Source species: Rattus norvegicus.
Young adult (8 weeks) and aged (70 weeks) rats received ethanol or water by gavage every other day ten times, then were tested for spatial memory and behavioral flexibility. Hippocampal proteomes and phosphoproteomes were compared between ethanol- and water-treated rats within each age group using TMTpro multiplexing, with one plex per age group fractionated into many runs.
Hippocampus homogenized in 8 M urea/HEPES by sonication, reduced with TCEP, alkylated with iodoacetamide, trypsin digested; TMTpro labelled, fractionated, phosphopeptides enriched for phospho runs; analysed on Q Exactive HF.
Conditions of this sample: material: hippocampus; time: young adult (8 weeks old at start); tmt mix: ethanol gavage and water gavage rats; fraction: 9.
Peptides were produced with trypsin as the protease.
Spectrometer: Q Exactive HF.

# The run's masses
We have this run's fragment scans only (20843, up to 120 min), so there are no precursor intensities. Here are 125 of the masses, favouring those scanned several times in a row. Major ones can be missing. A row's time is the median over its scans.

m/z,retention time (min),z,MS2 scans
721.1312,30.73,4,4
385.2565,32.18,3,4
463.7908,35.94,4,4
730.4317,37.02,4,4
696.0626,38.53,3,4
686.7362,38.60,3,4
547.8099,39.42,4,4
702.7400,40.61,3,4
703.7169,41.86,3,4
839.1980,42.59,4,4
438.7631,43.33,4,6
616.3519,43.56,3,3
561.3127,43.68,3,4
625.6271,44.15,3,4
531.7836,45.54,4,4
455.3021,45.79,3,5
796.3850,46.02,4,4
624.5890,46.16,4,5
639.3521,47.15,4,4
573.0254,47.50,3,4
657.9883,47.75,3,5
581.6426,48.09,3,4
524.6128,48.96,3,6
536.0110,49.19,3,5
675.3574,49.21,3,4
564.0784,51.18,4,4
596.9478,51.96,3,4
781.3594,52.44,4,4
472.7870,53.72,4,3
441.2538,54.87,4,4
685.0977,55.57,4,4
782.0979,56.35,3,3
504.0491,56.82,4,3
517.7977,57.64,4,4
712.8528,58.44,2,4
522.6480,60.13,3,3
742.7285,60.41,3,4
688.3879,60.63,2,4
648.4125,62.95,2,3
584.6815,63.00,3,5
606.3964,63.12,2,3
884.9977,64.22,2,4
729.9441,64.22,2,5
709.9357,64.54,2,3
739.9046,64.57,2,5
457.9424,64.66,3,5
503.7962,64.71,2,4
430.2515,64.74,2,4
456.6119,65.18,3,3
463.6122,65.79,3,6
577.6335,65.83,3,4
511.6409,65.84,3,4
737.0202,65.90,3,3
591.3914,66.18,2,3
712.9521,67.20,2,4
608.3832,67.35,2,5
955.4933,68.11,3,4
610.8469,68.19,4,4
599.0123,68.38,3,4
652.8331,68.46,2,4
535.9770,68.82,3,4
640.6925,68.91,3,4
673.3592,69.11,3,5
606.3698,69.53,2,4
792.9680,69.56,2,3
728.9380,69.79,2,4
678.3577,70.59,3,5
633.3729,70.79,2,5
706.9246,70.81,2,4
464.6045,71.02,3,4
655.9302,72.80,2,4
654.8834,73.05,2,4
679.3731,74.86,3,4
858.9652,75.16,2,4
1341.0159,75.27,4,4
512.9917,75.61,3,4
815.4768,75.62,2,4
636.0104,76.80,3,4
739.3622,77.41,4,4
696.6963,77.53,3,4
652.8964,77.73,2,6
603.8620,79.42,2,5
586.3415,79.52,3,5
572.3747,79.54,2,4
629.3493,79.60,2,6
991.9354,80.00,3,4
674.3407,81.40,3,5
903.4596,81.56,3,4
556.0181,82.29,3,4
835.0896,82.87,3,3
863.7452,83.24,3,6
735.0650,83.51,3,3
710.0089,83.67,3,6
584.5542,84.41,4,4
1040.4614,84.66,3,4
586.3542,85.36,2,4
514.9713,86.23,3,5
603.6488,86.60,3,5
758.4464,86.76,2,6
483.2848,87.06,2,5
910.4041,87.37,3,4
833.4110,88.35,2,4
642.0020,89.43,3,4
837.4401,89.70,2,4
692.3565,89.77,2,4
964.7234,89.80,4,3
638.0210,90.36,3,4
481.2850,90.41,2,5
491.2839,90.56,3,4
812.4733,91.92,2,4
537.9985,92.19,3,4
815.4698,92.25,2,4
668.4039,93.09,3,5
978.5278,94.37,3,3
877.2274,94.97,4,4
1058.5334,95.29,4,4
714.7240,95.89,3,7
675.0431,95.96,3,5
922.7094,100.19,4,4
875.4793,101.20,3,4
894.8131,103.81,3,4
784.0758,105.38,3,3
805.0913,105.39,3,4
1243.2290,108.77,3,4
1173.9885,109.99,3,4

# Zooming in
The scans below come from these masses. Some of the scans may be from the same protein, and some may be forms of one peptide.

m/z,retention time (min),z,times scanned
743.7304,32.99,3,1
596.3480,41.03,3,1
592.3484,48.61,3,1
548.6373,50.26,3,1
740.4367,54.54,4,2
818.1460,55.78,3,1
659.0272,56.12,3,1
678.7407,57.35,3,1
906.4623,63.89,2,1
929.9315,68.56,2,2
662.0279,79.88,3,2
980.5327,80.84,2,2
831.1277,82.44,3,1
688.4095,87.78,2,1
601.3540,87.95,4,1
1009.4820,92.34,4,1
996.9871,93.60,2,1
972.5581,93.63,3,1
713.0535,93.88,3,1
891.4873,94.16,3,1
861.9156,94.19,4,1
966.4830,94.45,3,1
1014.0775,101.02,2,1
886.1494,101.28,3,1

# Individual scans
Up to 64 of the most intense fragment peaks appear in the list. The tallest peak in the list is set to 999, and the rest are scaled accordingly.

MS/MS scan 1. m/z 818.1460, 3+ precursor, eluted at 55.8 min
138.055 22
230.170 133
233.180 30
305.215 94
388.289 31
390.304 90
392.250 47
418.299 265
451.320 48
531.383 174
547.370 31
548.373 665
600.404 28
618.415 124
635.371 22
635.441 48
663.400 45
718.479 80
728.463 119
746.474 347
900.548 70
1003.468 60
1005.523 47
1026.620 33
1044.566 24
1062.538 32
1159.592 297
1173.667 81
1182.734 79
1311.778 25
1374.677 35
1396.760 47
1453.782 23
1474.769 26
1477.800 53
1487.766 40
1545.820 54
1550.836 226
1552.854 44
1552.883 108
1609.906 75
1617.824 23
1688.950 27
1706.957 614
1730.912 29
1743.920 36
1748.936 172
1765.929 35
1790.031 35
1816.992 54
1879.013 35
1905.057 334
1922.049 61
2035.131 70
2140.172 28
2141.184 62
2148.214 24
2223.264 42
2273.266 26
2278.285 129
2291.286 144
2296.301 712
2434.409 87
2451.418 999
Match: (tmtpro)-IISQPGPGSESK(tmtpro)DPK(tmtpro)
Certainty: very strong, 99%
Competing matches: none
Explained peaks: intact tag (305.215) | a1+ (390.304) | b1+ (418.299) | y1+ (451.320) | b2+ (531.383) | y2+ (548.373) | b3-H2O+ (600.404) | b3+ (618.415) | internal SK(tmtpro)D (635.371) | y3+ (663.400) | a4+ (718.479) | b4-H2O+ (728.463) | b4+ (746.474) | b6+ (900.548) | y5+ (1182.734) | y6+ (1311.778) | y9+ (1552.883) | y10+ (1609.906) | y11-H2O+ (1688.950) | y11+ (1706.957) | b12+ (1790.031) | y12-H2O+ (1816.992) | b13+ (1905.057) | y13+ (1922.049) | y14+ (2035.131)

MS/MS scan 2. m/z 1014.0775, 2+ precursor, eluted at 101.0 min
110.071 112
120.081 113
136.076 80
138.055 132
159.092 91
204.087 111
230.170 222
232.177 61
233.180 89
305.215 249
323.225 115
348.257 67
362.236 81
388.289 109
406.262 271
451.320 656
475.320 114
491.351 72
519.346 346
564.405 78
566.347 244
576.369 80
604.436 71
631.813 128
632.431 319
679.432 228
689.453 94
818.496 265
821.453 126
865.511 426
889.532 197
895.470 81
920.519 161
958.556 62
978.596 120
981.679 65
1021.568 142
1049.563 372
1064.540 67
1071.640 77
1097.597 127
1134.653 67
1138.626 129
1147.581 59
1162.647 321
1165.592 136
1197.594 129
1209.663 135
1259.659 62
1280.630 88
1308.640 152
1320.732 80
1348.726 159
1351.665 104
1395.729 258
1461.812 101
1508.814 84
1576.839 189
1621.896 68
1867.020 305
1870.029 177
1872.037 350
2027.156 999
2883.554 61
Match: (tmtpro)-TLIGEAC(cam)IWLDK(tmtpro)
Certainty: very strong, 99%
Competing matches: none
Explained peaks: imm W (159.092) | intact tag (305.215) | b1+ (406.262) | y1+ (451.320) | a2+ (491.351) | b2+ (519.346) | y2+ (566.347) | a3+ (604.436) | b3+ (632.431) | y3+ (679.432) | b4+ (689.453) | b5+ (818.496) | y4+ (865.511) | b6+ (889.532) | y5+ (978.596) | a7+ (1021.568) | b7+ (1049.563) | a8+ (1134.653) | y6+ (1138.626) | b8+ (1162.647) | y7+ (1209.663) | a9+ (1320.732) | b9+ (1348.726) | y9+ (1395.729) | b10+ (1461.812) | y10+ (1508.814) | b11+ (1576.839) | y11+ (1621.896) | p+ (2027.156)

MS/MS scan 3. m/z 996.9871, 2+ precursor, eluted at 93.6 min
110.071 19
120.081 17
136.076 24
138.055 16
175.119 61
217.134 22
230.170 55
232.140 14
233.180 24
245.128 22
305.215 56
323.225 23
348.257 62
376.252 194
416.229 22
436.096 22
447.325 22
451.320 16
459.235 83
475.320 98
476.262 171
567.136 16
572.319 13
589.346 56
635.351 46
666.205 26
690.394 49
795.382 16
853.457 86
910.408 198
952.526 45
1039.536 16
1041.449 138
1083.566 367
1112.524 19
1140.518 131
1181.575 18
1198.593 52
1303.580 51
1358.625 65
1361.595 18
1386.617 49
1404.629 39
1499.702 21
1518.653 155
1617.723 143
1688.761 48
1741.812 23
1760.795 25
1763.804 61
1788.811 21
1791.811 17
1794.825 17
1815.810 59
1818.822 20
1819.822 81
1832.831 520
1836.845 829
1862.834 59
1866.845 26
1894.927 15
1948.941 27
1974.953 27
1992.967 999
Match: (tmtpro)-AVC(cam)C(cam)DMVYTLPFGR
Certainty: very strong, 99%
Competing matches: none
Explained peaks: imm F (120.081) | imm Y (136.076) | y1+ (175.119) | internal PF-CO (217.134) | y2+ (232.140) | internal PF (245.128) | intact tag (305.215) | a1+ (348.257) | b1+ (376.252) | internal C(cam)C(cam)D (436.096) | a2+ (447.325) | y4-NH3+ (459.235) | b2+ (475.320) | y4+ (476.262) | internal C(cam)C(cam)DM (567.136) | y5-NH3+ (572.319) | y5+ (589.346) | b3+ (635.351) | y6+ (690.394) | b4+ (795.382) | y7+ (853.457) | b5+ (910.408) | y8+ (952.526) | b6+ (1041.449) | y9+ (1083.566) | a7+ (1112.524) | b7+ (1140.518) | y10-NH3+ (1181.575) | y10+ (1198.593) | b8+ (1303.580) | y11+ (1358.625) | b9-H2O+ (1386.617) | b9+ (1404.629) | b10-H2O+ (1499.702) | y12+ (1518.653) | y13+ (1617.723) | p+ (1992.967)

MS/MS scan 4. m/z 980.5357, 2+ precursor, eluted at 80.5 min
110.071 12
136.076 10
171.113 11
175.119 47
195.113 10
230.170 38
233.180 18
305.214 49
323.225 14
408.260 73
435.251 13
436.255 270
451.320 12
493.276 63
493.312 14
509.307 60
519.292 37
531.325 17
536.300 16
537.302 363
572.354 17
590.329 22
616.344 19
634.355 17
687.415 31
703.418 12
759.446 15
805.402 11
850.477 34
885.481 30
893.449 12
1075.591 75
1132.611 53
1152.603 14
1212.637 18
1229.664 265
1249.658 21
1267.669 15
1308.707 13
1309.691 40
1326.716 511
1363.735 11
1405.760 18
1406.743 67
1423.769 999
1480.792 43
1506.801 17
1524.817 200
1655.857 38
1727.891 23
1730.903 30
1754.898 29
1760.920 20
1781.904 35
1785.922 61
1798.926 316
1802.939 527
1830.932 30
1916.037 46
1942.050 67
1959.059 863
Match: (tmtpro)-MTPPPGPQYGVGSVLR
Certainty: very strong, 99%
Competing matches: none
Explained peaks: imm Y (136.076) | y1+ (175.119) | internal PP (195.113) | intact tag (305.214) | a1+ (408.260) | b1+ (436.255) | a2+ (509.307) | b2-H2O+ (519.292) | y5+ (531.325) | b2+ (537.302) | b3-H2O+ (616.344) | b3+ (634.355) | y7+ (687.415) | y8+ (850.477) | b6+ (885.481) | y10+ (1075.591) | y11+ (1132.611) | y12-NH3+ (1212.637) | y12+ (1229.664) | y13-H2O+ (1308.707) | y13-NH3+ (1309.691) | y13+ (1326.716) | y14-H2O+ (1405.760) | y14-NH3+ (1406.743) | y14+ (1423.769) | y15-H2O+ (1506.801) | y15+ (1524.817)

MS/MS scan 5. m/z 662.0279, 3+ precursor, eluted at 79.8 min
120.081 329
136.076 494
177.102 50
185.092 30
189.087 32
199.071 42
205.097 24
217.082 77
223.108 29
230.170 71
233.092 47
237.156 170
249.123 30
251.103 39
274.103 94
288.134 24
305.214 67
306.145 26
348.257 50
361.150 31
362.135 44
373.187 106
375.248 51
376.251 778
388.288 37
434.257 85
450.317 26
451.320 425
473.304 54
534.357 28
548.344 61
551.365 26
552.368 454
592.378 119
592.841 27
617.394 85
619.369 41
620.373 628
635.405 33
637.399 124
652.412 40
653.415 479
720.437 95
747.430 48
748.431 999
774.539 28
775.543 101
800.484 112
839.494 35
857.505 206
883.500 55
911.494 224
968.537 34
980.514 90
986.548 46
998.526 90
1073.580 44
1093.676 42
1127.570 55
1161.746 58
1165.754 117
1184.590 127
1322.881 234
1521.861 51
Match: (tmtpro)-APFQYSEGFTTK(tmtpro)
Certainty: very strong, 99%
Competing matches: none
Explained peaks: imm F (120.081) | imm Y (136.076) | internal GF-CO (177.102) | internal SE-CO (189.087) | internal SE-H2O (199.071) | internal GF (205.097) | internal SE (217.082) | internal YS-CO (223.108) | internal YS-H2O (233.092) | internal FT (249.123) | internal YS (251.103) | internal SEG (274.103) | internal GFT-H2O (288.134) | intact tag (305.214) | internal GFT (306.145) | a1+ (348.257) | internal PFQ (373.187) | b1+ (376.251) | y1+ (451.320) | b2+ (473.304) | y2-H2O+ (534.357) | y2+ (552.368) | a3+ (592.378) | b3+ (620.373) | y3-H2O+ (635.405) | y3+ (653.415) | a4+ (720.437) | b4+ (748.431) | y4+ (800.484) | y5-H2O+ (839.494) | y5+ (857.505) | a5+ (883.500) | b5+ (911.494) | y6-H2O+ (968.537) | b6-H2O+ (980.514) | y6+ (986.548) | b6+ (998.526) | y7+ (1073.580) | b7+ (1127.570) | b8+ (1184.590)

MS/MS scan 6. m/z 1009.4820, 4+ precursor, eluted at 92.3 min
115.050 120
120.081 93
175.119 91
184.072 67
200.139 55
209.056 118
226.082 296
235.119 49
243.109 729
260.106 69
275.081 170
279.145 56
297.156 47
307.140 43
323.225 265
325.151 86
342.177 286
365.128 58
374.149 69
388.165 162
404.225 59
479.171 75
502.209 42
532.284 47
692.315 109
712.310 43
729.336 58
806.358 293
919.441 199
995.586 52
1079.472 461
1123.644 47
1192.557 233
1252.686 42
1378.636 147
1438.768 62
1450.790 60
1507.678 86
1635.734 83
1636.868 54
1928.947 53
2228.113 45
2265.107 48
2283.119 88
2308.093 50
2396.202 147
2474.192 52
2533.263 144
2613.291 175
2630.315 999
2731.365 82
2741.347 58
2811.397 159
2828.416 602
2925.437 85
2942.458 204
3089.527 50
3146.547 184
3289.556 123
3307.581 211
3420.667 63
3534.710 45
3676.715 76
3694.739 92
Match: (tmtpro)-NQVC(cam)NLC(cam)GFNPTPHLTEIQEWLC(cam)LNC(cam)QTQR
Certainty: strong, 90%
Competing matches: none
Explained peaks: imm F (120.081) | y1+ (175.119) | internal C(cam)GF (365.128) | internal VC(cam)N (374.149) | internal QVC(cam) (388.165) | y3+ (404.225) | internal C(cam)GFN (479.171) | internal QVC(cam)N (502.209) | y4+ (532.284) | y5+ (692.315) | y6+ (806.358) | y7+ (919.441) | y8+ (1079.472) | y9+ (1192.557) | y10+ (1378.636) | y11+ (1507.678) | y12+ (1635.734) | y18-H2O+ (2308.093)

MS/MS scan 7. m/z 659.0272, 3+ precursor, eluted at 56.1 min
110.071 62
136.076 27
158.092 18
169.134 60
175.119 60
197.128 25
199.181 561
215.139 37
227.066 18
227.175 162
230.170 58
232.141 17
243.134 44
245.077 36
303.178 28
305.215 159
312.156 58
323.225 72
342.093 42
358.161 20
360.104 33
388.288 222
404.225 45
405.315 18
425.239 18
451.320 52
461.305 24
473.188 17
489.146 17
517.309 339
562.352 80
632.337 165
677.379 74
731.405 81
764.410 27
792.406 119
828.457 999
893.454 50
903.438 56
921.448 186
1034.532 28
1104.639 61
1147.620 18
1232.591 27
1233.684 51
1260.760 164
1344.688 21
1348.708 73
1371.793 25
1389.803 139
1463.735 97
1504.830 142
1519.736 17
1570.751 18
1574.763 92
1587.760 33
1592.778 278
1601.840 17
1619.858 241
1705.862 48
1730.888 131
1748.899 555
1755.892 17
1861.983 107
Match: IIEDDEK(tmtpro)PVDLTAGR
Certainty: very strong, 99%
Competing matches: none
Explained peaks: y1-NH3+ (158.092) | internal PV-CO (169.134) | y1+ (175.119) | internal PV (197.128) | a2+ (199.181) | internal LT (215.139) | internal ED-H2O (227.066) | b2+ (227.175) | y2+ (232.141) | internal IE (243.134) | internal ED (245.077) | y3+ (303.178) | intact tag (305.215) | internal PVD (312.156) | internal EDD-H2O (342.093) | internal IED (358.161) | internal EDD (360.104) | y4+ (404.225) | internal PVDL (425.239) | internal IEDD (473.188) | internal EDDE (489.146) | y5+ (517.309) | internal EK(tmtpro) (562.352) | y6+ (632.337) | internal DEK(tmtpro) (677.379) | y7+ (731.405) | internal DDEK(tmtpro) (792.406) | y8+ (828.457) | b7+ (1147.620) | y9+ (1260.760) | y10-H2O+ (1371.793) | y10+ (1389.803) | y11+ (1504.830) | y12-H2O+ (1601.840) | y12+ (1619.858) | y13-H2O+ (1730.888) | y13+ (1748.899) | y14+ (1861.983)

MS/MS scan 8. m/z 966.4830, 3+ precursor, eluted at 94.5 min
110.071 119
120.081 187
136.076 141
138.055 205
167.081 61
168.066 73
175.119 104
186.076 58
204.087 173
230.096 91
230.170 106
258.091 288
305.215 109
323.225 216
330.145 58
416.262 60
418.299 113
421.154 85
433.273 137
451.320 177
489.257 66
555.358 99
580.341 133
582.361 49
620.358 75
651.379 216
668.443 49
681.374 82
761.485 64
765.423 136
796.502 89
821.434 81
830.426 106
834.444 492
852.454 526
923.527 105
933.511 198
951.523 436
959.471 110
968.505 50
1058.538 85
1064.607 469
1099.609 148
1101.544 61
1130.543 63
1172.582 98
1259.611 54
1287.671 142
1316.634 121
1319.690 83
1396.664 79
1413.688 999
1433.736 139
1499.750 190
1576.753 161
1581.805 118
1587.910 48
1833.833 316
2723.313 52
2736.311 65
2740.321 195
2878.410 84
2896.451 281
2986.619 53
Match: (tmtpro)-QFANSVLPC(cam)YPGSNVENNLWQR
Certainty: very strong, 99%
Competing matches: none
Explained peaks: imm F (120.081) | imm Y (136.076) | y1+ (175.119) | internal PC(cam)-CO (230.096) | internal PC(cam) (258.091) | intact tag (305.215) | internal PC(cam)Y (421.154) | b1+ (433.273) | y3+ (489.257) | b2+ (580.341) | b3+ (651.379) | b4+ (765.423) | y6+ (830.426) | b5-H2O+ (834.444) | b5+ (852.454) | a6+ (923.527) | b6-H2O+ (933.511) | b6+ (951.523) | y7+ (959.471) | y8+ (1058.538) | b7+ (1064.607) | y9+ (1172.582) | y10+ (1259.611) | y11+ (1316.634) | y12-NH3+ (1396.664) | y12+ (1413.688) | y13+ (1576.753) | b11+ (1581.805) | y15+ (1833.833) | b21+ (2723.313)

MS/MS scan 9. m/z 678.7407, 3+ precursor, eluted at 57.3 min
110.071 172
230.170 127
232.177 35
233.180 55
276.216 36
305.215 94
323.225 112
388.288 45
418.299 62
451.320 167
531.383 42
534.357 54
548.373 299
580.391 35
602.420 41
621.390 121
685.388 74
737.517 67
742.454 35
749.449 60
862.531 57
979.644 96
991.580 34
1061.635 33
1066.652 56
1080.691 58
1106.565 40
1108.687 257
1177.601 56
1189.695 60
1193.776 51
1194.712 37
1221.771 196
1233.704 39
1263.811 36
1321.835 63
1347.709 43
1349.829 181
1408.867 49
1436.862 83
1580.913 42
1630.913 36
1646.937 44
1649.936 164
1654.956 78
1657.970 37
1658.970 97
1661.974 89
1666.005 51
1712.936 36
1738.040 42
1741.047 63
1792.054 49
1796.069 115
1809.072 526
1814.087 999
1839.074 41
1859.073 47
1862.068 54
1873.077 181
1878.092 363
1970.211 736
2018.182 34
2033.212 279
Match: (tmtpro)-K(tmtpro)LEELQSM(ox)K(tmtpro)
Certainty: very strong, 99%
Competing matches: none
Explained peaks: intact tag (305.215) | y1+ (451.320) | y2-CH4SO+ (534.357) | y3-CH4SO+ (621.390) | y3+ (685.388) | b1+ (737.517) | y4-CH4SO+ (749.449) | y5-CH4SO+ (862.531) | b3+ (979.644) | y6-CH4SO+ (991.580) | a4+ (1080.691) | b4+ (1108.687) | a5+ (1193.776) | b5+ (1221.771) | y8-CH4SO+ (1233.704) | a6+ (1321.835) | b6+ (1349.829) | a7+ (1408.867) | b7+ (1436.862)

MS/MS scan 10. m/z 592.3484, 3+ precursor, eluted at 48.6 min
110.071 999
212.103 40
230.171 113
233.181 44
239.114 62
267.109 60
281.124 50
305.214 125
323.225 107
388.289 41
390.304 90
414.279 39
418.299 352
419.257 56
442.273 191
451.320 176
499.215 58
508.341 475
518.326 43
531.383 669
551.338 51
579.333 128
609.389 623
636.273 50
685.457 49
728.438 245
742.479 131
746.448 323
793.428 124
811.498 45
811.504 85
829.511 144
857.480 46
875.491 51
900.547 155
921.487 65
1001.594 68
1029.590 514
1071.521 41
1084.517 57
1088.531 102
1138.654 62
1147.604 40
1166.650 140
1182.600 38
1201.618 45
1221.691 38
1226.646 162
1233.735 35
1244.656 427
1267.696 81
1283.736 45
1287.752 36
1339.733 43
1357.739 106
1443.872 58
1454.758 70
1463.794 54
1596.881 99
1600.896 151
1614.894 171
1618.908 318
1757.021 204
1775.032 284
Match: (tmtpro)-ILPGGSAEHTGK(tmtpro)
Certainty: very strong, 99%
Competing matches: none
Explained peaks: imm H (110.071) | internal PGG (212.103) | internal HT (239.114) | internal EH (267.109) | intact tag (305.214) | a1+ (390.304) | b1+ (418.299) | y1+ (451.320) | internal PGGSAE (499.215) | y2+ (508.341) | b2+ (531.383) | y3+ (609.389) | b4+ (685.457) | y4-H2O+ (728.438) | b5+ (742.479) | y4+ (746.448) | b6-H2O+ (811.498) | b6+ (829.511) | y5-H2O+ (857.480) | y5+ (875.491) | b7+ (900.547) | a8+ (1001.594) | b8+ (1029.590) | a9+ (1138.654) | y9+ (1147.604) | b9+ (1166.650) | y10-H2O+ (1226.646) | y10+ (1244.656) | b10+ (1267.696) | y11-H2O+ (1339.733) | y11+ (1357.739) | p+ (1775.032)

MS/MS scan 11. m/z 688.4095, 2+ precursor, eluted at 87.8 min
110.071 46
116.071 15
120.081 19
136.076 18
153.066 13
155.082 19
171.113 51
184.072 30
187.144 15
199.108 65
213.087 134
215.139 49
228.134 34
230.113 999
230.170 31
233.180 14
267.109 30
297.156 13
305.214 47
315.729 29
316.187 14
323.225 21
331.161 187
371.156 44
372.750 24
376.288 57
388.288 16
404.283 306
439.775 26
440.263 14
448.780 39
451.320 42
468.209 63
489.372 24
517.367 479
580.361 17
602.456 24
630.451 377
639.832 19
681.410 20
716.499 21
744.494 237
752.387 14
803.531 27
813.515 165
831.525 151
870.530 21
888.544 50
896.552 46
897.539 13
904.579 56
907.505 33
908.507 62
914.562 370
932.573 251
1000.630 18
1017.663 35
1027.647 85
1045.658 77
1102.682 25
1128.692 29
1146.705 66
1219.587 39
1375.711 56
Match: (tmtpro)-VIINSTITPN
Certainty: very strong, 99%
Competing matches: none
Explained peaks: internal TP-CO (171.113) | internal TI-CO (187.144) | internal TP (199.108) | y2-NH3+ (213.087) | internal TI (215.139) | internal IN (228.134) | y2+ (230.113) | intact tag (305.214) | internal TIT (316.187) | y3+ (331.161) | a1+ (376.288) | b1+ (404.283) | a2+ (489.372) | b2+ (517.367) | a3+ (602.456) | b3+ (630.451) | a4+ (716.499) | b4+ (744.494) | a5+ (803.531) | b5-H2O+ (813.515) | b5+ (831.525) | a6+ (904.579) | b6-H2O+ (914.562) | b6+ (932.573) | a7+ (1017.663) | b7-H2O+ (1027.647) | b7+ (1045.658) | b8-H2O+ (1128.692) | b8+ (1146.705)

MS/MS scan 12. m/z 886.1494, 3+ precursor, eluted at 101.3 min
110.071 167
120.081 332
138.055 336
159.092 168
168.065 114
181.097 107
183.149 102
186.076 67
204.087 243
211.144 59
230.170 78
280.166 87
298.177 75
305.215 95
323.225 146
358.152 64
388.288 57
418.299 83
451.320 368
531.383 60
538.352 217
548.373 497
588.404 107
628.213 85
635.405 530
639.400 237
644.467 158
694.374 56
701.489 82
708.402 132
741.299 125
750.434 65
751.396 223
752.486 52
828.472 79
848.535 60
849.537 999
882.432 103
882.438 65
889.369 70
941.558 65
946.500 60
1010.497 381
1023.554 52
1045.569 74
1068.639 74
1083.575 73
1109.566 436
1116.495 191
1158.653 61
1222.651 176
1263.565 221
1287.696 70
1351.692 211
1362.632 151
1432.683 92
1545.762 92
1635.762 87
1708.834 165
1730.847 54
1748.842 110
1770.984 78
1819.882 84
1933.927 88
Match: (tmtpro)-LM(ox)EGMQVLEWNGVPLTSK(tmtpro)
Certainty: very strong, 99%
Competing matches: none
Explained peaks: imm W (159.092) | intact tag (305.215) | internal WNG (358.152) | b1+ (418.299) | y1+ (451.320) | y2+ (538.352) | y3+ (639.400) | b3+ (694.374) | b4+ (751.396) | y4+ (752.486) | y5+ (849.537) | b5+ (882.438) | b6-CH4SO+ (946.500) | b6+ (1010.497) | b7-CH4SO+ (1045.569) | b7+ (1109.566) | b8-CH4SO+ (1158.653) | b8+ (1222.651) | b9-CH4SO+ (1287.696) | b9+ (1351.692) | b12+ (1708.834)

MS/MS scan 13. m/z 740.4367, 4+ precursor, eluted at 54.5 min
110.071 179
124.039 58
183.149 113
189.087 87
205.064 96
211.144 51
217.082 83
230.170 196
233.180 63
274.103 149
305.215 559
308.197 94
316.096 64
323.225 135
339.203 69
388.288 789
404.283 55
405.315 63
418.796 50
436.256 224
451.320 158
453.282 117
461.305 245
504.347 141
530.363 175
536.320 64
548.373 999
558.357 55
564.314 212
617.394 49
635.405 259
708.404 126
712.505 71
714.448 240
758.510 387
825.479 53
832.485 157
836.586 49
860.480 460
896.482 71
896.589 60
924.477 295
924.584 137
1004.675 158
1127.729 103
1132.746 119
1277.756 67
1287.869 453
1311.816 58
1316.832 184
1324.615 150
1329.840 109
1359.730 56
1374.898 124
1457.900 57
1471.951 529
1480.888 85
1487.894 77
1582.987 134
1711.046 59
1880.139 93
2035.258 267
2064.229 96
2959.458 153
Match: SEGM(ox)AK(tmtpro)PPLQQPSPK(tmtpro)PIPK(tmtpro)
Certainty: very strong, 99%
Competing matches: none
Explained peaks: a2+ (189.087) | b2+ (217.082) | b3+ (274.103) | intact tag (305.215) | internal PPL (308.197) | internal PLQ (339.203) | internal PPLQ (436.256) | y1+ (451.320) | y2-H2O+ (530.363) | y2+ (548.373) | internal PPLQQ (564.314) | internal SPK(tmtpro) (617.394) | internal GM(ox)AK(tmtpro) (708.404) | internal PSPK(tmtpro) (714.448) | y4+ (758.510) | b6-CH4SO+ (860.480) | a6+ (896.482) | b6+ (924.477) | internal PSPK(tmtpro)PI (924.584) | y6+ (1287.869) | b10+ (1359.730) | y7+ (1374.898) | y8+ (1471.951) | y9-NH3+ (1582.987) | y10-NH3+ (1711.046) | y13+ (2035.258)

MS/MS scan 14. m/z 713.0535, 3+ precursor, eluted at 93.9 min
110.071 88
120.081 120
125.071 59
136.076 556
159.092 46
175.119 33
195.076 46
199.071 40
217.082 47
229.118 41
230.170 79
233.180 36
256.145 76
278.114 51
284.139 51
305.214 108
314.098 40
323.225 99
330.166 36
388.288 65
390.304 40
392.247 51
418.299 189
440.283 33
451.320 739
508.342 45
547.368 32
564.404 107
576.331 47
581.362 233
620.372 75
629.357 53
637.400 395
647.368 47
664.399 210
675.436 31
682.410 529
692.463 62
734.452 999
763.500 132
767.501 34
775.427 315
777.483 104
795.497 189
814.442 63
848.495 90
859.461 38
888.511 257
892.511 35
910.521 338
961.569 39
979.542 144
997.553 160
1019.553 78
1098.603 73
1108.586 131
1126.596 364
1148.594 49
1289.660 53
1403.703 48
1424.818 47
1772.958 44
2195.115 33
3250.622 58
Match: (tmtpro)-LYTIDSEYNPWK(tmtpro)
Certainty: very strong, 99%
Competing matches: none
Explained peaks: imm Y (136.076) | imm W (159.092) | internal SE-H2O (199.071) | internal SE (217.082) | internal ID (229.118) | internal PW-CO (256.145) | internal YN (278.114) | internal PW (284.139) | intact tag (305.214) | internal TID (330.166) | a1+ (390.304) | b1+ (418.299) | y1+ (451.320) | b2+ (581.362) | y2-NH3+ (620.372) | y2+ (637.400) | b3-H2O+ (664.399) | b3+ (682.410) | y3+ (734.452) | a4+ (767.501) | b4-H2O+ (777.483) | b4+ (795.497) | y4+ (848.495) | b5-H2O+ (892.511) | b5+ (910.521) | b6-H2O+ (979.542) | b6+ (997.553) | a7+ (1098.603) | b7-H2O+ (1108.586) | b7+ (1126.596) | b8+ (1289.660) | b9+ (1403.703)

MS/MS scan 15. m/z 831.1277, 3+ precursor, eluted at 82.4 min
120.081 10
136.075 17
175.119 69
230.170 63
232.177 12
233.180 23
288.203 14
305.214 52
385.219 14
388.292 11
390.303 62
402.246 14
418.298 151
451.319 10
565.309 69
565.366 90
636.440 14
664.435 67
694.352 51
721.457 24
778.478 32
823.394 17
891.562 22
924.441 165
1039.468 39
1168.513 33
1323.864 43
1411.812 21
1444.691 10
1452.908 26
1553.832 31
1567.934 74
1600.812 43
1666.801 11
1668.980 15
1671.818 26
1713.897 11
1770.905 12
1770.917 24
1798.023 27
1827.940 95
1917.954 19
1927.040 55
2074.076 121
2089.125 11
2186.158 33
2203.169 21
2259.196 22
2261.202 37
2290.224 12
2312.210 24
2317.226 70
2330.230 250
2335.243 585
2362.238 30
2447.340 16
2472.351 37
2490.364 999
Match: (tmtpro)-IFVGGIK(tmtpro)EDTEEYNLR
Certainty: very strong, 99%
Competing matches: none
Explained peaks: imm F (120.081) | imm Y (136.075) | y1+ (175.119) | y2+ (288.203) | intact tag (305.214) | y3-NH3+ (385.219) | a1+ (390.303) | y3+ (402.246) | b1+ (418.298) | y4+ (565.309) | b2+ (565.366) | a3+ (636.440) | b3+ (664.435) | y5+ (694.352) | b4+ (721.457) | b5+ (778.478) | y6+ (823.394) | b6+ (891.562) | y7+ (924.441) | y8+ (1039.468) | y9+ (1168.513) | b7+ (1323.864) | b8+ (1452.908) | b9+ (1567.934) | y10+ (1600.812) | b10+ (1668.980) | y11+ (1713.897) | y12+ (1770.917) | b11+ (1798.023) | y13+ (1827.940) | y15+ (2074.076) | b14-H2O+ (2186.158)

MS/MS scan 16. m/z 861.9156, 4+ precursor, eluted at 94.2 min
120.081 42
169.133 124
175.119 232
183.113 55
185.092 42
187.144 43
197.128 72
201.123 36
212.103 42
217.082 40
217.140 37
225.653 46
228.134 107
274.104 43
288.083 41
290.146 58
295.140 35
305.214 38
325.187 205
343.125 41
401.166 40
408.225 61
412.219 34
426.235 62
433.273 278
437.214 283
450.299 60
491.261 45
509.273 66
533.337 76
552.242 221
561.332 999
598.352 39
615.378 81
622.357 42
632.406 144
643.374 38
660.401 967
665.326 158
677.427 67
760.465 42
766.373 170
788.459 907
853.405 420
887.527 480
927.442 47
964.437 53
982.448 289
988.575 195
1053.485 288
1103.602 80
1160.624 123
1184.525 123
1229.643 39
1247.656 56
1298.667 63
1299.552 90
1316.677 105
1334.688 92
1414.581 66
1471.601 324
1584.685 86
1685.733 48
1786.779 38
Match: (tmtpro)-QQVQVTDGSSPVQTTIGDDMAESTLDFDR
Certainty: very strong, 99%
Competing matches: none
Explained peaks: imm F (120.081) | internal PV-CO (169.133) | y1+ (175.119) | internal VT-H2O (183.113) | internal SP (185.092) | internal PV (197.128) | internal VT (201.123) | internal TD (217.082) | internal QV (228.134) | internal TDG (274.104) | internal GDD (288.083) | y2+ (290.146) | intact tag (305.214) | internal PVQ (325.187) | internal IGDD (401.166) | internal SPVQ (412.219) | internal PVQT (426.235) | b1+ (433.273) | y3+ (437.214) | a2+ (533.337) | y4+ (552.242) | b2+ (561.332) | a3+ (632.406) | b3-NH3+ (643.374) | b3+ (660.401) | y5+ (665.326) | a4+ (760.465) | y6+ (766.373) | b4+ (788.459) | y7+ (853.405) | b5+ (887.527) | y8-H2O+ (964.437) | y8+ (982.448) | b6+ (988.575) | y9+ (1053.485) | b7+ (1103.602) | b8+ (1160.624) | y10+ (1184.525) | b9-H2O+ (1229.643) | b9+ (1247.656) | y11+ (1299.552) | b10-H2O+ (1316.677) | b10+ (1334.688) | y12+ (1414.581) | y13+ (1471.601) | y14+ (1584.685) | y15+ (1685.733) | y16+ (1786.779)

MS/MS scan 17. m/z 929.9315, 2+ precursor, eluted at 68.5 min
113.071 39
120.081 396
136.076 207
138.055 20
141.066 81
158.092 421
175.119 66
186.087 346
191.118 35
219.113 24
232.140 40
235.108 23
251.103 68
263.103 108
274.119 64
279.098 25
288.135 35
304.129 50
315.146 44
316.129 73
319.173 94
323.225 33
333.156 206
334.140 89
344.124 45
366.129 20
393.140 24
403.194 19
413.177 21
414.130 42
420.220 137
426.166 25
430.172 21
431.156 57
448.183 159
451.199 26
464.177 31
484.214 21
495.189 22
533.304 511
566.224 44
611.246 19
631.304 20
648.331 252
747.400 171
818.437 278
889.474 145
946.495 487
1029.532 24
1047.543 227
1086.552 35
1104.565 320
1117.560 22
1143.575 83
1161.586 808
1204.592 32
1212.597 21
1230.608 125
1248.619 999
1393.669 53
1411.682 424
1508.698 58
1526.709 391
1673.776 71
Match: NAFDYSGGTGAAVDLTSGR
Certainty: very strong, 99%
Competing matches: none
Explained peaks: imm F (120.081) | imm Y (136.076) | a2+ (158.092) | y1+ (175.119) | b2+ (186.087) | internal AF-CO (191.118) | internal AF (219.113) | y2+ (232.140) | internal FD-CO (235.108) | internal YS (251.103) | internal FD (263.103) | internal DY (279.098) | b3-H2O+ (315.146) | b3-NH3+ (316.129) | y3+ (319.173) | b3+ (333.156) | internal AFD (334.140) | internal DYS (366.129) | y4-NH3+ (403.194) | y4+ (420.220) | internal FDY (426.166) | b4-H2O+ (430.172) | b4-NH3+ (431.156) | b4+ (448.183) | y5+ (533.304) | b5+ (611.246) | y6-NH3+ (631.304) | y6+ (648.331) | y7+ (747.400) | y8+ (818.437) | y9+ (889.474) | y10+ (946.495) | y11-H2O+ (1029.532) | y11+ (1047.543) | y12-H2O+ (1086.552) | y12+ (1104.565) | y13-H2O+ (1143.575) | y13+ (1161.586) | y14-H2O+ (1230.608) | y14+ (1248.619) | y15-H2O+ (1393.669) | y15+ (1411.682) | y16-H2O+ (1508.698) | y16+ (1526.709) | y17+ (1673.776)

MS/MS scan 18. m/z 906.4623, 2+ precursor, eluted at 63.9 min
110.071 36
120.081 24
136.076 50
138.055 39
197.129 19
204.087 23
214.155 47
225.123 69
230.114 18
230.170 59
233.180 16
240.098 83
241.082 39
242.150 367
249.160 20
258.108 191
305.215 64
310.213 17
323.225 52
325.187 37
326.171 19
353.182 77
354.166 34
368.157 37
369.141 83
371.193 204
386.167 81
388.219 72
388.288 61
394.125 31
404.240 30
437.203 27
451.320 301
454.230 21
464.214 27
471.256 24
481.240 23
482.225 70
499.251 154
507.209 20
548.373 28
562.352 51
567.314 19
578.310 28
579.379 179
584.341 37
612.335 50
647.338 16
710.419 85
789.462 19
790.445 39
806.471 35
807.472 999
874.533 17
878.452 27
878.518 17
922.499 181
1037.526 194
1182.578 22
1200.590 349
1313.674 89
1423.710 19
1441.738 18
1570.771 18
Match: LQEQIYDDPMQK(tmtpro)
Certainty: very strong, 99%
Competing matches: none
Explained peaks: imm Y (136.076) | a2+ (214.155) | b2-NH3+ (225.123) | internal QE-CO (230.114) | internal QE-H2O (240.098) | b2+ (242.150) | internal QE (258.108) | intact tag (305.215) | b3-H2O+ (353.182) | b3-NH3+ (354.166) | internal QEQ-H2O (368.157) | b3+ (371.193) | internal QEQ (386.167) | internal YDD (394.125) | y1+ (451.320) | a4+ (471.256) | b4-H2O+ (481.240) | b4-NH3+ (482.225) | b4+ (499.251) | internal IYDD (507.209) | y2-NH3+ (562.352) | y2+ (579.379) | a5+ (584.341) | b5+ (612.335) | y3+ (710.419) | y4-H2O+ (789.462) | y4-NH3+ (790.445) | y4+ (807.472) | y5+ (922.499) | y6+ (1037.526) | y7-H2O+ (1182.578) | y7+ (1200.590) | y8+ (1313.674) | y9-H2O+ (1423.710) | y9+ (1441.738) | y10+ (1570.771)

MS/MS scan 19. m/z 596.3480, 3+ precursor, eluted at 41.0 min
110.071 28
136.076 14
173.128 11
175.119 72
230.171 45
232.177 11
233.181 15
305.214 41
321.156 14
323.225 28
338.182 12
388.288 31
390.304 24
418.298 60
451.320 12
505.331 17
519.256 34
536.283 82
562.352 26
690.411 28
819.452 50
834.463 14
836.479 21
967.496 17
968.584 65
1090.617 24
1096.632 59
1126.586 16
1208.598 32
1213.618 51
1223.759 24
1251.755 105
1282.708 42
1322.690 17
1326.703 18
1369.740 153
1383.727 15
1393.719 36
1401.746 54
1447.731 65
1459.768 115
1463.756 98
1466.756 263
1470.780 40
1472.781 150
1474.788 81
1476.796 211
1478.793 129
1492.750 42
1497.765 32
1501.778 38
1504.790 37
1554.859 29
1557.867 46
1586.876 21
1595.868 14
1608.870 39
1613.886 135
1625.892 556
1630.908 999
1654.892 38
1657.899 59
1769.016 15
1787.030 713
Match: (tmtpro)-ISGQEK(tmtpro)PTYR
Certainty: very strong, 99%
Competing matches: none
Explained peaks: imm Y (136.076) | y1+ (175.119) | intact tag (305.214) | y2-NH3+ (321.156) | y2+ (338.182) | a1+ (390.304) | b1+ (418.298) | b2+ (505.331) | y4-NH3+ (519.256) | y4+ (536.283) | b3+ (562.352) | b4+ (690.411) | b5+ (819.452) | y5+ (968.584) | a6+ (1223.759) | b6+ (1251.755) | y8+ (1282.708) | y9+ (1369.740) | p+ (1787.030)

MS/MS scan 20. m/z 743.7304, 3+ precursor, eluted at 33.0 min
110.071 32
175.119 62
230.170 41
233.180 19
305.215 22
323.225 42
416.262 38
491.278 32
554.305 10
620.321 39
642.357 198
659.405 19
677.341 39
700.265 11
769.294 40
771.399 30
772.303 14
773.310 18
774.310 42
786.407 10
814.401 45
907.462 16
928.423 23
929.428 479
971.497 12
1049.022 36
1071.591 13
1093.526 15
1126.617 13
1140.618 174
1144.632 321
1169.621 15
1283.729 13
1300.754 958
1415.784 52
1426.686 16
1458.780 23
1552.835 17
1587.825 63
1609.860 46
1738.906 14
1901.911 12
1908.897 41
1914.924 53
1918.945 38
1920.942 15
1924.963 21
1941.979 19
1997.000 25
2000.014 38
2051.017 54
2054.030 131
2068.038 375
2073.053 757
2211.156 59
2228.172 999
Match: (tmtpro)-GEEGHDPK(tmtpro)EPEQLR
Certainty: very strong, 99%
Competing matches: none
Explained peaks: imm H (110.071) | y1+ (175.119) | intact tag (305.215) | y3+ (416.262) | b2+ (491.278) | b3+ (620.321) | y5+ (642.357) | internal PK(tmtpro)E (659.405) | b4+ (677.341) | y6+ (771.399) | a5+ (786.407) | b5+ (814.401) | b11++ (907.462) | b6+ (929.428) | b12++ (971.497) | y8-NH3+ (1283.729) | y8+ (1300.754) | y9+ (1415.784) | b8+ (1458.780) | y10+ (1552.835) | b9+ (1587.825) | y11+ (1609.860) | y12+ (1738.906) | b12-NH3+ (1924.963) | b12+ (1941.979)

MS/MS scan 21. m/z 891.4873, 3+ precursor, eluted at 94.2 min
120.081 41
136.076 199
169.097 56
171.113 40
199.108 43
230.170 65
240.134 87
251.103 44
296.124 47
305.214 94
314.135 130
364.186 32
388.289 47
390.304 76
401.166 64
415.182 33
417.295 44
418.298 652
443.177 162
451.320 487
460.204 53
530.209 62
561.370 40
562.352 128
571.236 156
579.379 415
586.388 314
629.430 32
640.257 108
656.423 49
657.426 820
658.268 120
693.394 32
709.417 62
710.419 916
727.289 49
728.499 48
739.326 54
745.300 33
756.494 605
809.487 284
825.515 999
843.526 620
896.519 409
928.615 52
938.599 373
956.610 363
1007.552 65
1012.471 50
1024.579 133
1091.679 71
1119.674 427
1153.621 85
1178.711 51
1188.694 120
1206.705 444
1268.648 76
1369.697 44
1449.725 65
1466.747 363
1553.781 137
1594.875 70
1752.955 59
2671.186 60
Match: (tmtpro)-LPAAVSLYSPTDEQSVMQK(tmtpro)
Certainty: very strong, 99%
Competing matches: none
Explained peaks: imm Y (136.076) | internal PA (169.097) | internal AV (171.113) | internal PT (199.108) | internal PAA (240.134) | internal YS (251.103) | internal PTD-H2O (296.124) | intact tag (305.214) | internal PTD (314.135) | internal SLY (364.186) | a1+ (390.304) | internal SPTD (401.166) | b1+ (418.298) | internal PTDE (443.177) | y1+ (451.320) | y2-H2O+ (561.370) | y2-NH3+ (562.352) | internal PTDEQ (571.236) | y2+ (579.379) | b3+ (586.388) | a4+ (629.430) | b4+ (657.426) | internal PTDEQS (658.268) | y3-NH3+ (693.394) | y3+ (710.419) | a5+ (728.499) | b5+ (756.494) | y4+ (809.487) | b6-H2O+ (825.515) | b6+ (843.526) | y5+ (896.519) | a7+ (928.615) | b7-H2O+ (938.599) | b7+ (956.610) | y6-NH3+ (1007.552) | y6+ (1024.579) | a8+ (1091.679) | b8+ (1119.674) | y7+ (1153.621) | a9+ (1178.711) | b9-H2O+ (1188.694) | b9+ (1206.705) | y8+ (1268.648) | y9+ (1369.697) | y10-NH3+ (1449.725) | y10+ (1466.747) | y11+ (1553.781)

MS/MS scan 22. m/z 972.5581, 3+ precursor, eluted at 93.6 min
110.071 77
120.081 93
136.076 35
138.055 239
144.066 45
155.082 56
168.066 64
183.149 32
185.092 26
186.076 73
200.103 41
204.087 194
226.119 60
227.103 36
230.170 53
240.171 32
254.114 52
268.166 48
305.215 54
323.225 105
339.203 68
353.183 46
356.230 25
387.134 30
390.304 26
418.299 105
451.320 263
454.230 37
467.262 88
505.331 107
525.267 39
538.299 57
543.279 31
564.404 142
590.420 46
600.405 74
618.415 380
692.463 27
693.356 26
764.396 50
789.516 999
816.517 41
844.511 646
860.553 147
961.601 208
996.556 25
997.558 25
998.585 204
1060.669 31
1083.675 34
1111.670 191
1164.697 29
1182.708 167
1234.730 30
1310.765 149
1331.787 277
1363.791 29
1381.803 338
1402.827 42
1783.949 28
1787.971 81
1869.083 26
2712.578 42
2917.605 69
Match: (tmtpro)-ISLPEPGLAQAPSSVTAPQIK(tmtpro) and O-linked sugar of composition HexNAc1 (+203.079 Da), position not fixed by the fragments
Certainty: strong, 90%
Competing matches: none
Explained peaks: ox HexNAc fragment (138.055) | ox HexNAc fragment (144.066) | internal PG (155.082) | ox HexNAc-2H2O (168.066) | internal PS (185.092) | ox HexNAc-H2O (186.076) | internal AQ (200.103) | ox HexNAc (204.087) | internal PQ (226.119) | internal PE (227.103) | internal PGL (268.166) | intact tag (305.215) | internal PQI (339.203) | a1+ (390.304) | b1+ (418.299) | y1+ (451.320) | internal PGLAQ (467.262) | b2+ (505.331) | internal PGLAQA (538.299) | internal PSSVTA (543.279) | y2+ (564.404) | a3+ (590.420) | b3-H2O+ (600.405) | b3+ (618.415) | y3+ (692.463) | y4+ (789.516) | a5+ (816.517) | b5+ (844.511) | y5+ (860.553) | y6+ (961.601) | b7+ (998.585) | y7+ (1060.669) | a8+ (1083.675) | b8+ (1111.670) | b9-H2O+ (1164.697) | b9+ (1182.708) | y9+ (1234.730) | b10+ (1310.765) | y10+ (1331.787) | b11-H2O+ (1363.791) | b11+ (1381.803) | y11+ (1402.827) | y16+ (1869.083) | Y0+ (2712.578)

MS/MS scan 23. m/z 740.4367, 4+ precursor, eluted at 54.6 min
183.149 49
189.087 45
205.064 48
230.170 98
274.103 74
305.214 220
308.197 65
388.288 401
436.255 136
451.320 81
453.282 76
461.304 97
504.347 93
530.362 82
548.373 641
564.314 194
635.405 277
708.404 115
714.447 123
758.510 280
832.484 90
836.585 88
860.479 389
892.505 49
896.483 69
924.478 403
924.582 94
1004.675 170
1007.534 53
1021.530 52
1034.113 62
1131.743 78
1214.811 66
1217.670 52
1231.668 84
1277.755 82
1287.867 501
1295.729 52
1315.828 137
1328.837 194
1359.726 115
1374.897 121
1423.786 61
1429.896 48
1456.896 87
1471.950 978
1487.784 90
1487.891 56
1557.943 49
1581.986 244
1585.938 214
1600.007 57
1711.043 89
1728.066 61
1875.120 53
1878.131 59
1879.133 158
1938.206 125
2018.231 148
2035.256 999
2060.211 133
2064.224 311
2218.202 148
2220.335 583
The same precursor as scan 13 and at about the same time. The peaks in common include scan 13's b10+, y1+, y2+, y4+, y6+, y7+, y8+ and y13+.
Match: SEGM(ox)AK(tmtpro)PPLQQPSPK(tmtpro)PIPK(tmtpro)
Certainty: very strong, 99%
Competing matches: none
Explained peaks: a2+ (189.087) | internal GM(ox) (205.064) | b3+ (274.103) | intact tag (305.214) | internal PPL (308.197) | internal PPLQ (436.255) | y1+ (451.320) | internal AK(tmtpro) (504.347) | y2-H2O+ (530.362) | y2+ (548.373) | internal PPLQQ (564.314) | internal GM(ox)AK(tmtpro) (708.404) | internal PSPK(tmtpro) (714.447) | y4+ (758.510) | b6-CH4SO+ (860.479) | a6+ (896.483) | b6+ (924.478) | internal PSPK(tmtpro)PI (924.582) | b7+ (1021.530) | b9+ (1231.668) | y6+ (1287.867) | b10-CH4SO+ (1295.729) | b10+ (1359.726) | y7+ (1374.897) | b11-CH4SO+ (1423.786) | y8+ (1471.950) | b11+ (1487.784) | y9-H2O+ (1581.986) | y9+ (1600.007) | y10-NH3+ (1711.043) | y10+ (1728.066) | y12+ (1938.206) | y13-NH3+ (2018.231) | y13+ (2035.256)

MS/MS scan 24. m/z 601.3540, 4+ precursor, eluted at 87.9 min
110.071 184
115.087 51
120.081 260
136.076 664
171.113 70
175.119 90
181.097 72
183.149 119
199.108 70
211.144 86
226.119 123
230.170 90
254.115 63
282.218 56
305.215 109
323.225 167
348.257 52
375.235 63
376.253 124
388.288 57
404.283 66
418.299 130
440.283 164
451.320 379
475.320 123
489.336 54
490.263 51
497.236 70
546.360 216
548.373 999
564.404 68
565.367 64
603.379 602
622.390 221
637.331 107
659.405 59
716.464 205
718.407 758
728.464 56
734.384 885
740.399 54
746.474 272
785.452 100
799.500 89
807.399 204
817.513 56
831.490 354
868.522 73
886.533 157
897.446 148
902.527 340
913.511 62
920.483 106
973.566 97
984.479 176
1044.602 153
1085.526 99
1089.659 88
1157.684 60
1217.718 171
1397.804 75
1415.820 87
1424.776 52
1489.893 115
Match: (tmtpro)-ALGGDLAAAIPSSPQPTPK(tmtpro) isolated at M+3
Certainty: very strong, 99%
Competing matches: none
Explained peaks: internal LG (171.113) | internal PT-H2O (181.097) | internal IP-CO (183.149) | internal PT (199.108) | internal IP (211.144) | internal PQ (226.119) | intact tag (305.215) | a1+ (348.257) | b1+ (376.253) | y1+ (451.320) | b2+ (489.336) | internal PSSPQ (497.236) | b3+ (546.360) | y2+ (548.373) | b4+ (603.379) | b5+ (718.407) | y4-H2O+ (728.464) | y4+ (746.474) | b6+ (831.490) | b7+ (902.527) | b8+ (973.566) | b9+ (1044.602) | b10+ (1157.684)

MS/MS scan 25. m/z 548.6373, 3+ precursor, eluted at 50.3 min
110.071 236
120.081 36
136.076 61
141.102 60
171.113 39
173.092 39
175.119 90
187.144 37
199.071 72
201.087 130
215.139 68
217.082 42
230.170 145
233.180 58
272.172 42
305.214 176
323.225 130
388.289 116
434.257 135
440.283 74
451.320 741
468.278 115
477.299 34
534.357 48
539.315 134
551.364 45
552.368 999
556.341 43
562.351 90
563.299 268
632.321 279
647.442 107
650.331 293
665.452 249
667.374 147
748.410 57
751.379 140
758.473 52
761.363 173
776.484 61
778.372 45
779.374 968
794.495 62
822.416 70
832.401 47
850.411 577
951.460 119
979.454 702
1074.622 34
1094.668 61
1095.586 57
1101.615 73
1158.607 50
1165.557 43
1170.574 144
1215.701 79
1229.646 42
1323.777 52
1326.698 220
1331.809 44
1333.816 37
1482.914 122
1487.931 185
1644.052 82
Match: (tmtpro)-EESEAELTK(tmtpro)
Certainty: very strong, 99%
Competing matches: none
Explained peaks: internal EA-CO (173.092) | internal LT-CO (187.144) | internal ES-H2O (199.071) | internal EA (201.087) | internal LT (215.139) | internal ES (217.082) | intact tag (305.214) | b1+ (434.257) | y1+ (451.320) | y2-H2O+ (534.357) | y2+ (552.368) | b2+ (563.299) | b3-H2O+ (632.321) | y3-H2O+ (647.442) | b3+ (650.331) | y3+ (665.452) | a4+ (751.379) | b4-H2O+ (761.363) | y4-H2O+ (776.484) | b4+ (779.374) | y4+ (794.495) | a5+ (822.416) | b5-H2O+ (832.401) | b5+ (850.411) | a6+ (951.460) | b6+ (979.454)

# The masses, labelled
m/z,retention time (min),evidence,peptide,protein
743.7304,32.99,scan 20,(tmtpro)-GEEGHDPK(tmtpro)EPEQLR,Hnrnpa3
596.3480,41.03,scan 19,(tmtpro)-ISGQEK(tmtpro)PTYR,Pclo
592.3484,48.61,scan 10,(tmtpro)-ILPGGSAEHTGK(tmtpro),a variant or close relative of Pclo
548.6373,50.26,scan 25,(tmtpro)-EESEAELTK(tmtpro),Pclo
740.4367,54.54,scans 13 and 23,SEGM(ox)AK(tmtpro)PPLQQPSPK(tmtpro)PIPK(tmtpro),Pclo
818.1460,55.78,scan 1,(tmtpro)-IISQPGPGSESK(tmtpro)DPK(tmtpro),Pclo
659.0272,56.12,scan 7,IIEDDEK(tmtpro)PVDLTAGR,Pclo
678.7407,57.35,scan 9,(tmtpro)-K(tmtpro)LEELQSM(ox)K(tmtpro),Pclo
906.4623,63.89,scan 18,LQEQIYDDPMQK(tmtpro),Pclo
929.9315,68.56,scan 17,NAFDYSGGTGAAVDLTSGR,Pclo
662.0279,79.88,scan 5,(tmtpro)-APFQYSEGFTTK(tmtpro),Pclo
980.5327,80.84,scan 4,(tmtpro)-MTPPPGPQYGVGSVLR,a variant or close relative of Pclo
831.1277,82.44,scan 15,(tmtpro)-IFVGGIK(tmtpro)EDTEEYNLR,Hnrnpa3
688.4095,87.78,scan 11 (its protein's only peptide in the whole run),(tmtpro)-VIINSTITPN,Homer2 (rests on one peptide)
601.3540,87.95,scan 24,(tmtpro)-ALGGDLAAAIPSSPQPTPK(tmtpro) isolated at M+3,Pclo
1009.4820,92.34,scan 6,(tmtpro)-NQVC(cam)NLC(cam)GFNPTPHLTEIQEWLC(cam)LNC(cam)QTQR,Pclo
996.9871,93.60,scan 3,(tmtpro)-AVC(cam)C(cam)DMVYTLPFGR,Pclo
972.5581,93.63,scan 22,(tmtpro)-ISLPEPGLAQAPSSVTAPQIK(tmtpro) with O-linked sugar of composition HexNAc1 (+203.079 Da) (unlocalised),Pclo
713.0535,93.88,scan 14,(tmtpro)-LYTIDSEYNPWK(tmtpro),Ubr3
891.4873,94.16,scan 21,(tmtpro)-LPAAVSLYSPTDEQSVMQK(tmtpro),Pclo
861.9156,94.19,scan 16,(tmtpro)-QQVQVTDGSSPVQTTIGDDMAESTLDFDR,Pclo
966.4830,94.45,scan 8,(tmtpro)-QFANSVLPC(cam)YPGSNVENNLWQR,Ubr3
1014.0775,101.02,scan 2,(tmtpro)-TLIGEAC(cam)IWLDK(tmtpro),Pclo
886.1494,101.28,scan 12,(tmtpro)-LM(ox)EGMQVLEWNGVPLTSK(tmtpro),Pclo

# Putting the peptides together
- Scans 1, 2, 3, 4, 5, 6, 7, 9, 10, 12, 13, 16, 17, 18, 19, 21, 22, 23, 24 and 25: 19 peptides of Protein piccolo (Pclo, Q9JKS6) or of its close relatives.
- Scans 8 and 14: 2 peptides of E3 ubiquitin-protein ligase (Ubr3, D4A7F0). These scans cover residues 1362-1383 and 1494-1505 of its 1886 residues.
- Scans 15 and 20: 2 peptides of Heterogeneous nuclear ribonucleoprotein A3 (Hnrnpa3, Q6URK4). These scans cover residues 22-35 and 128-143 of its 379 residues.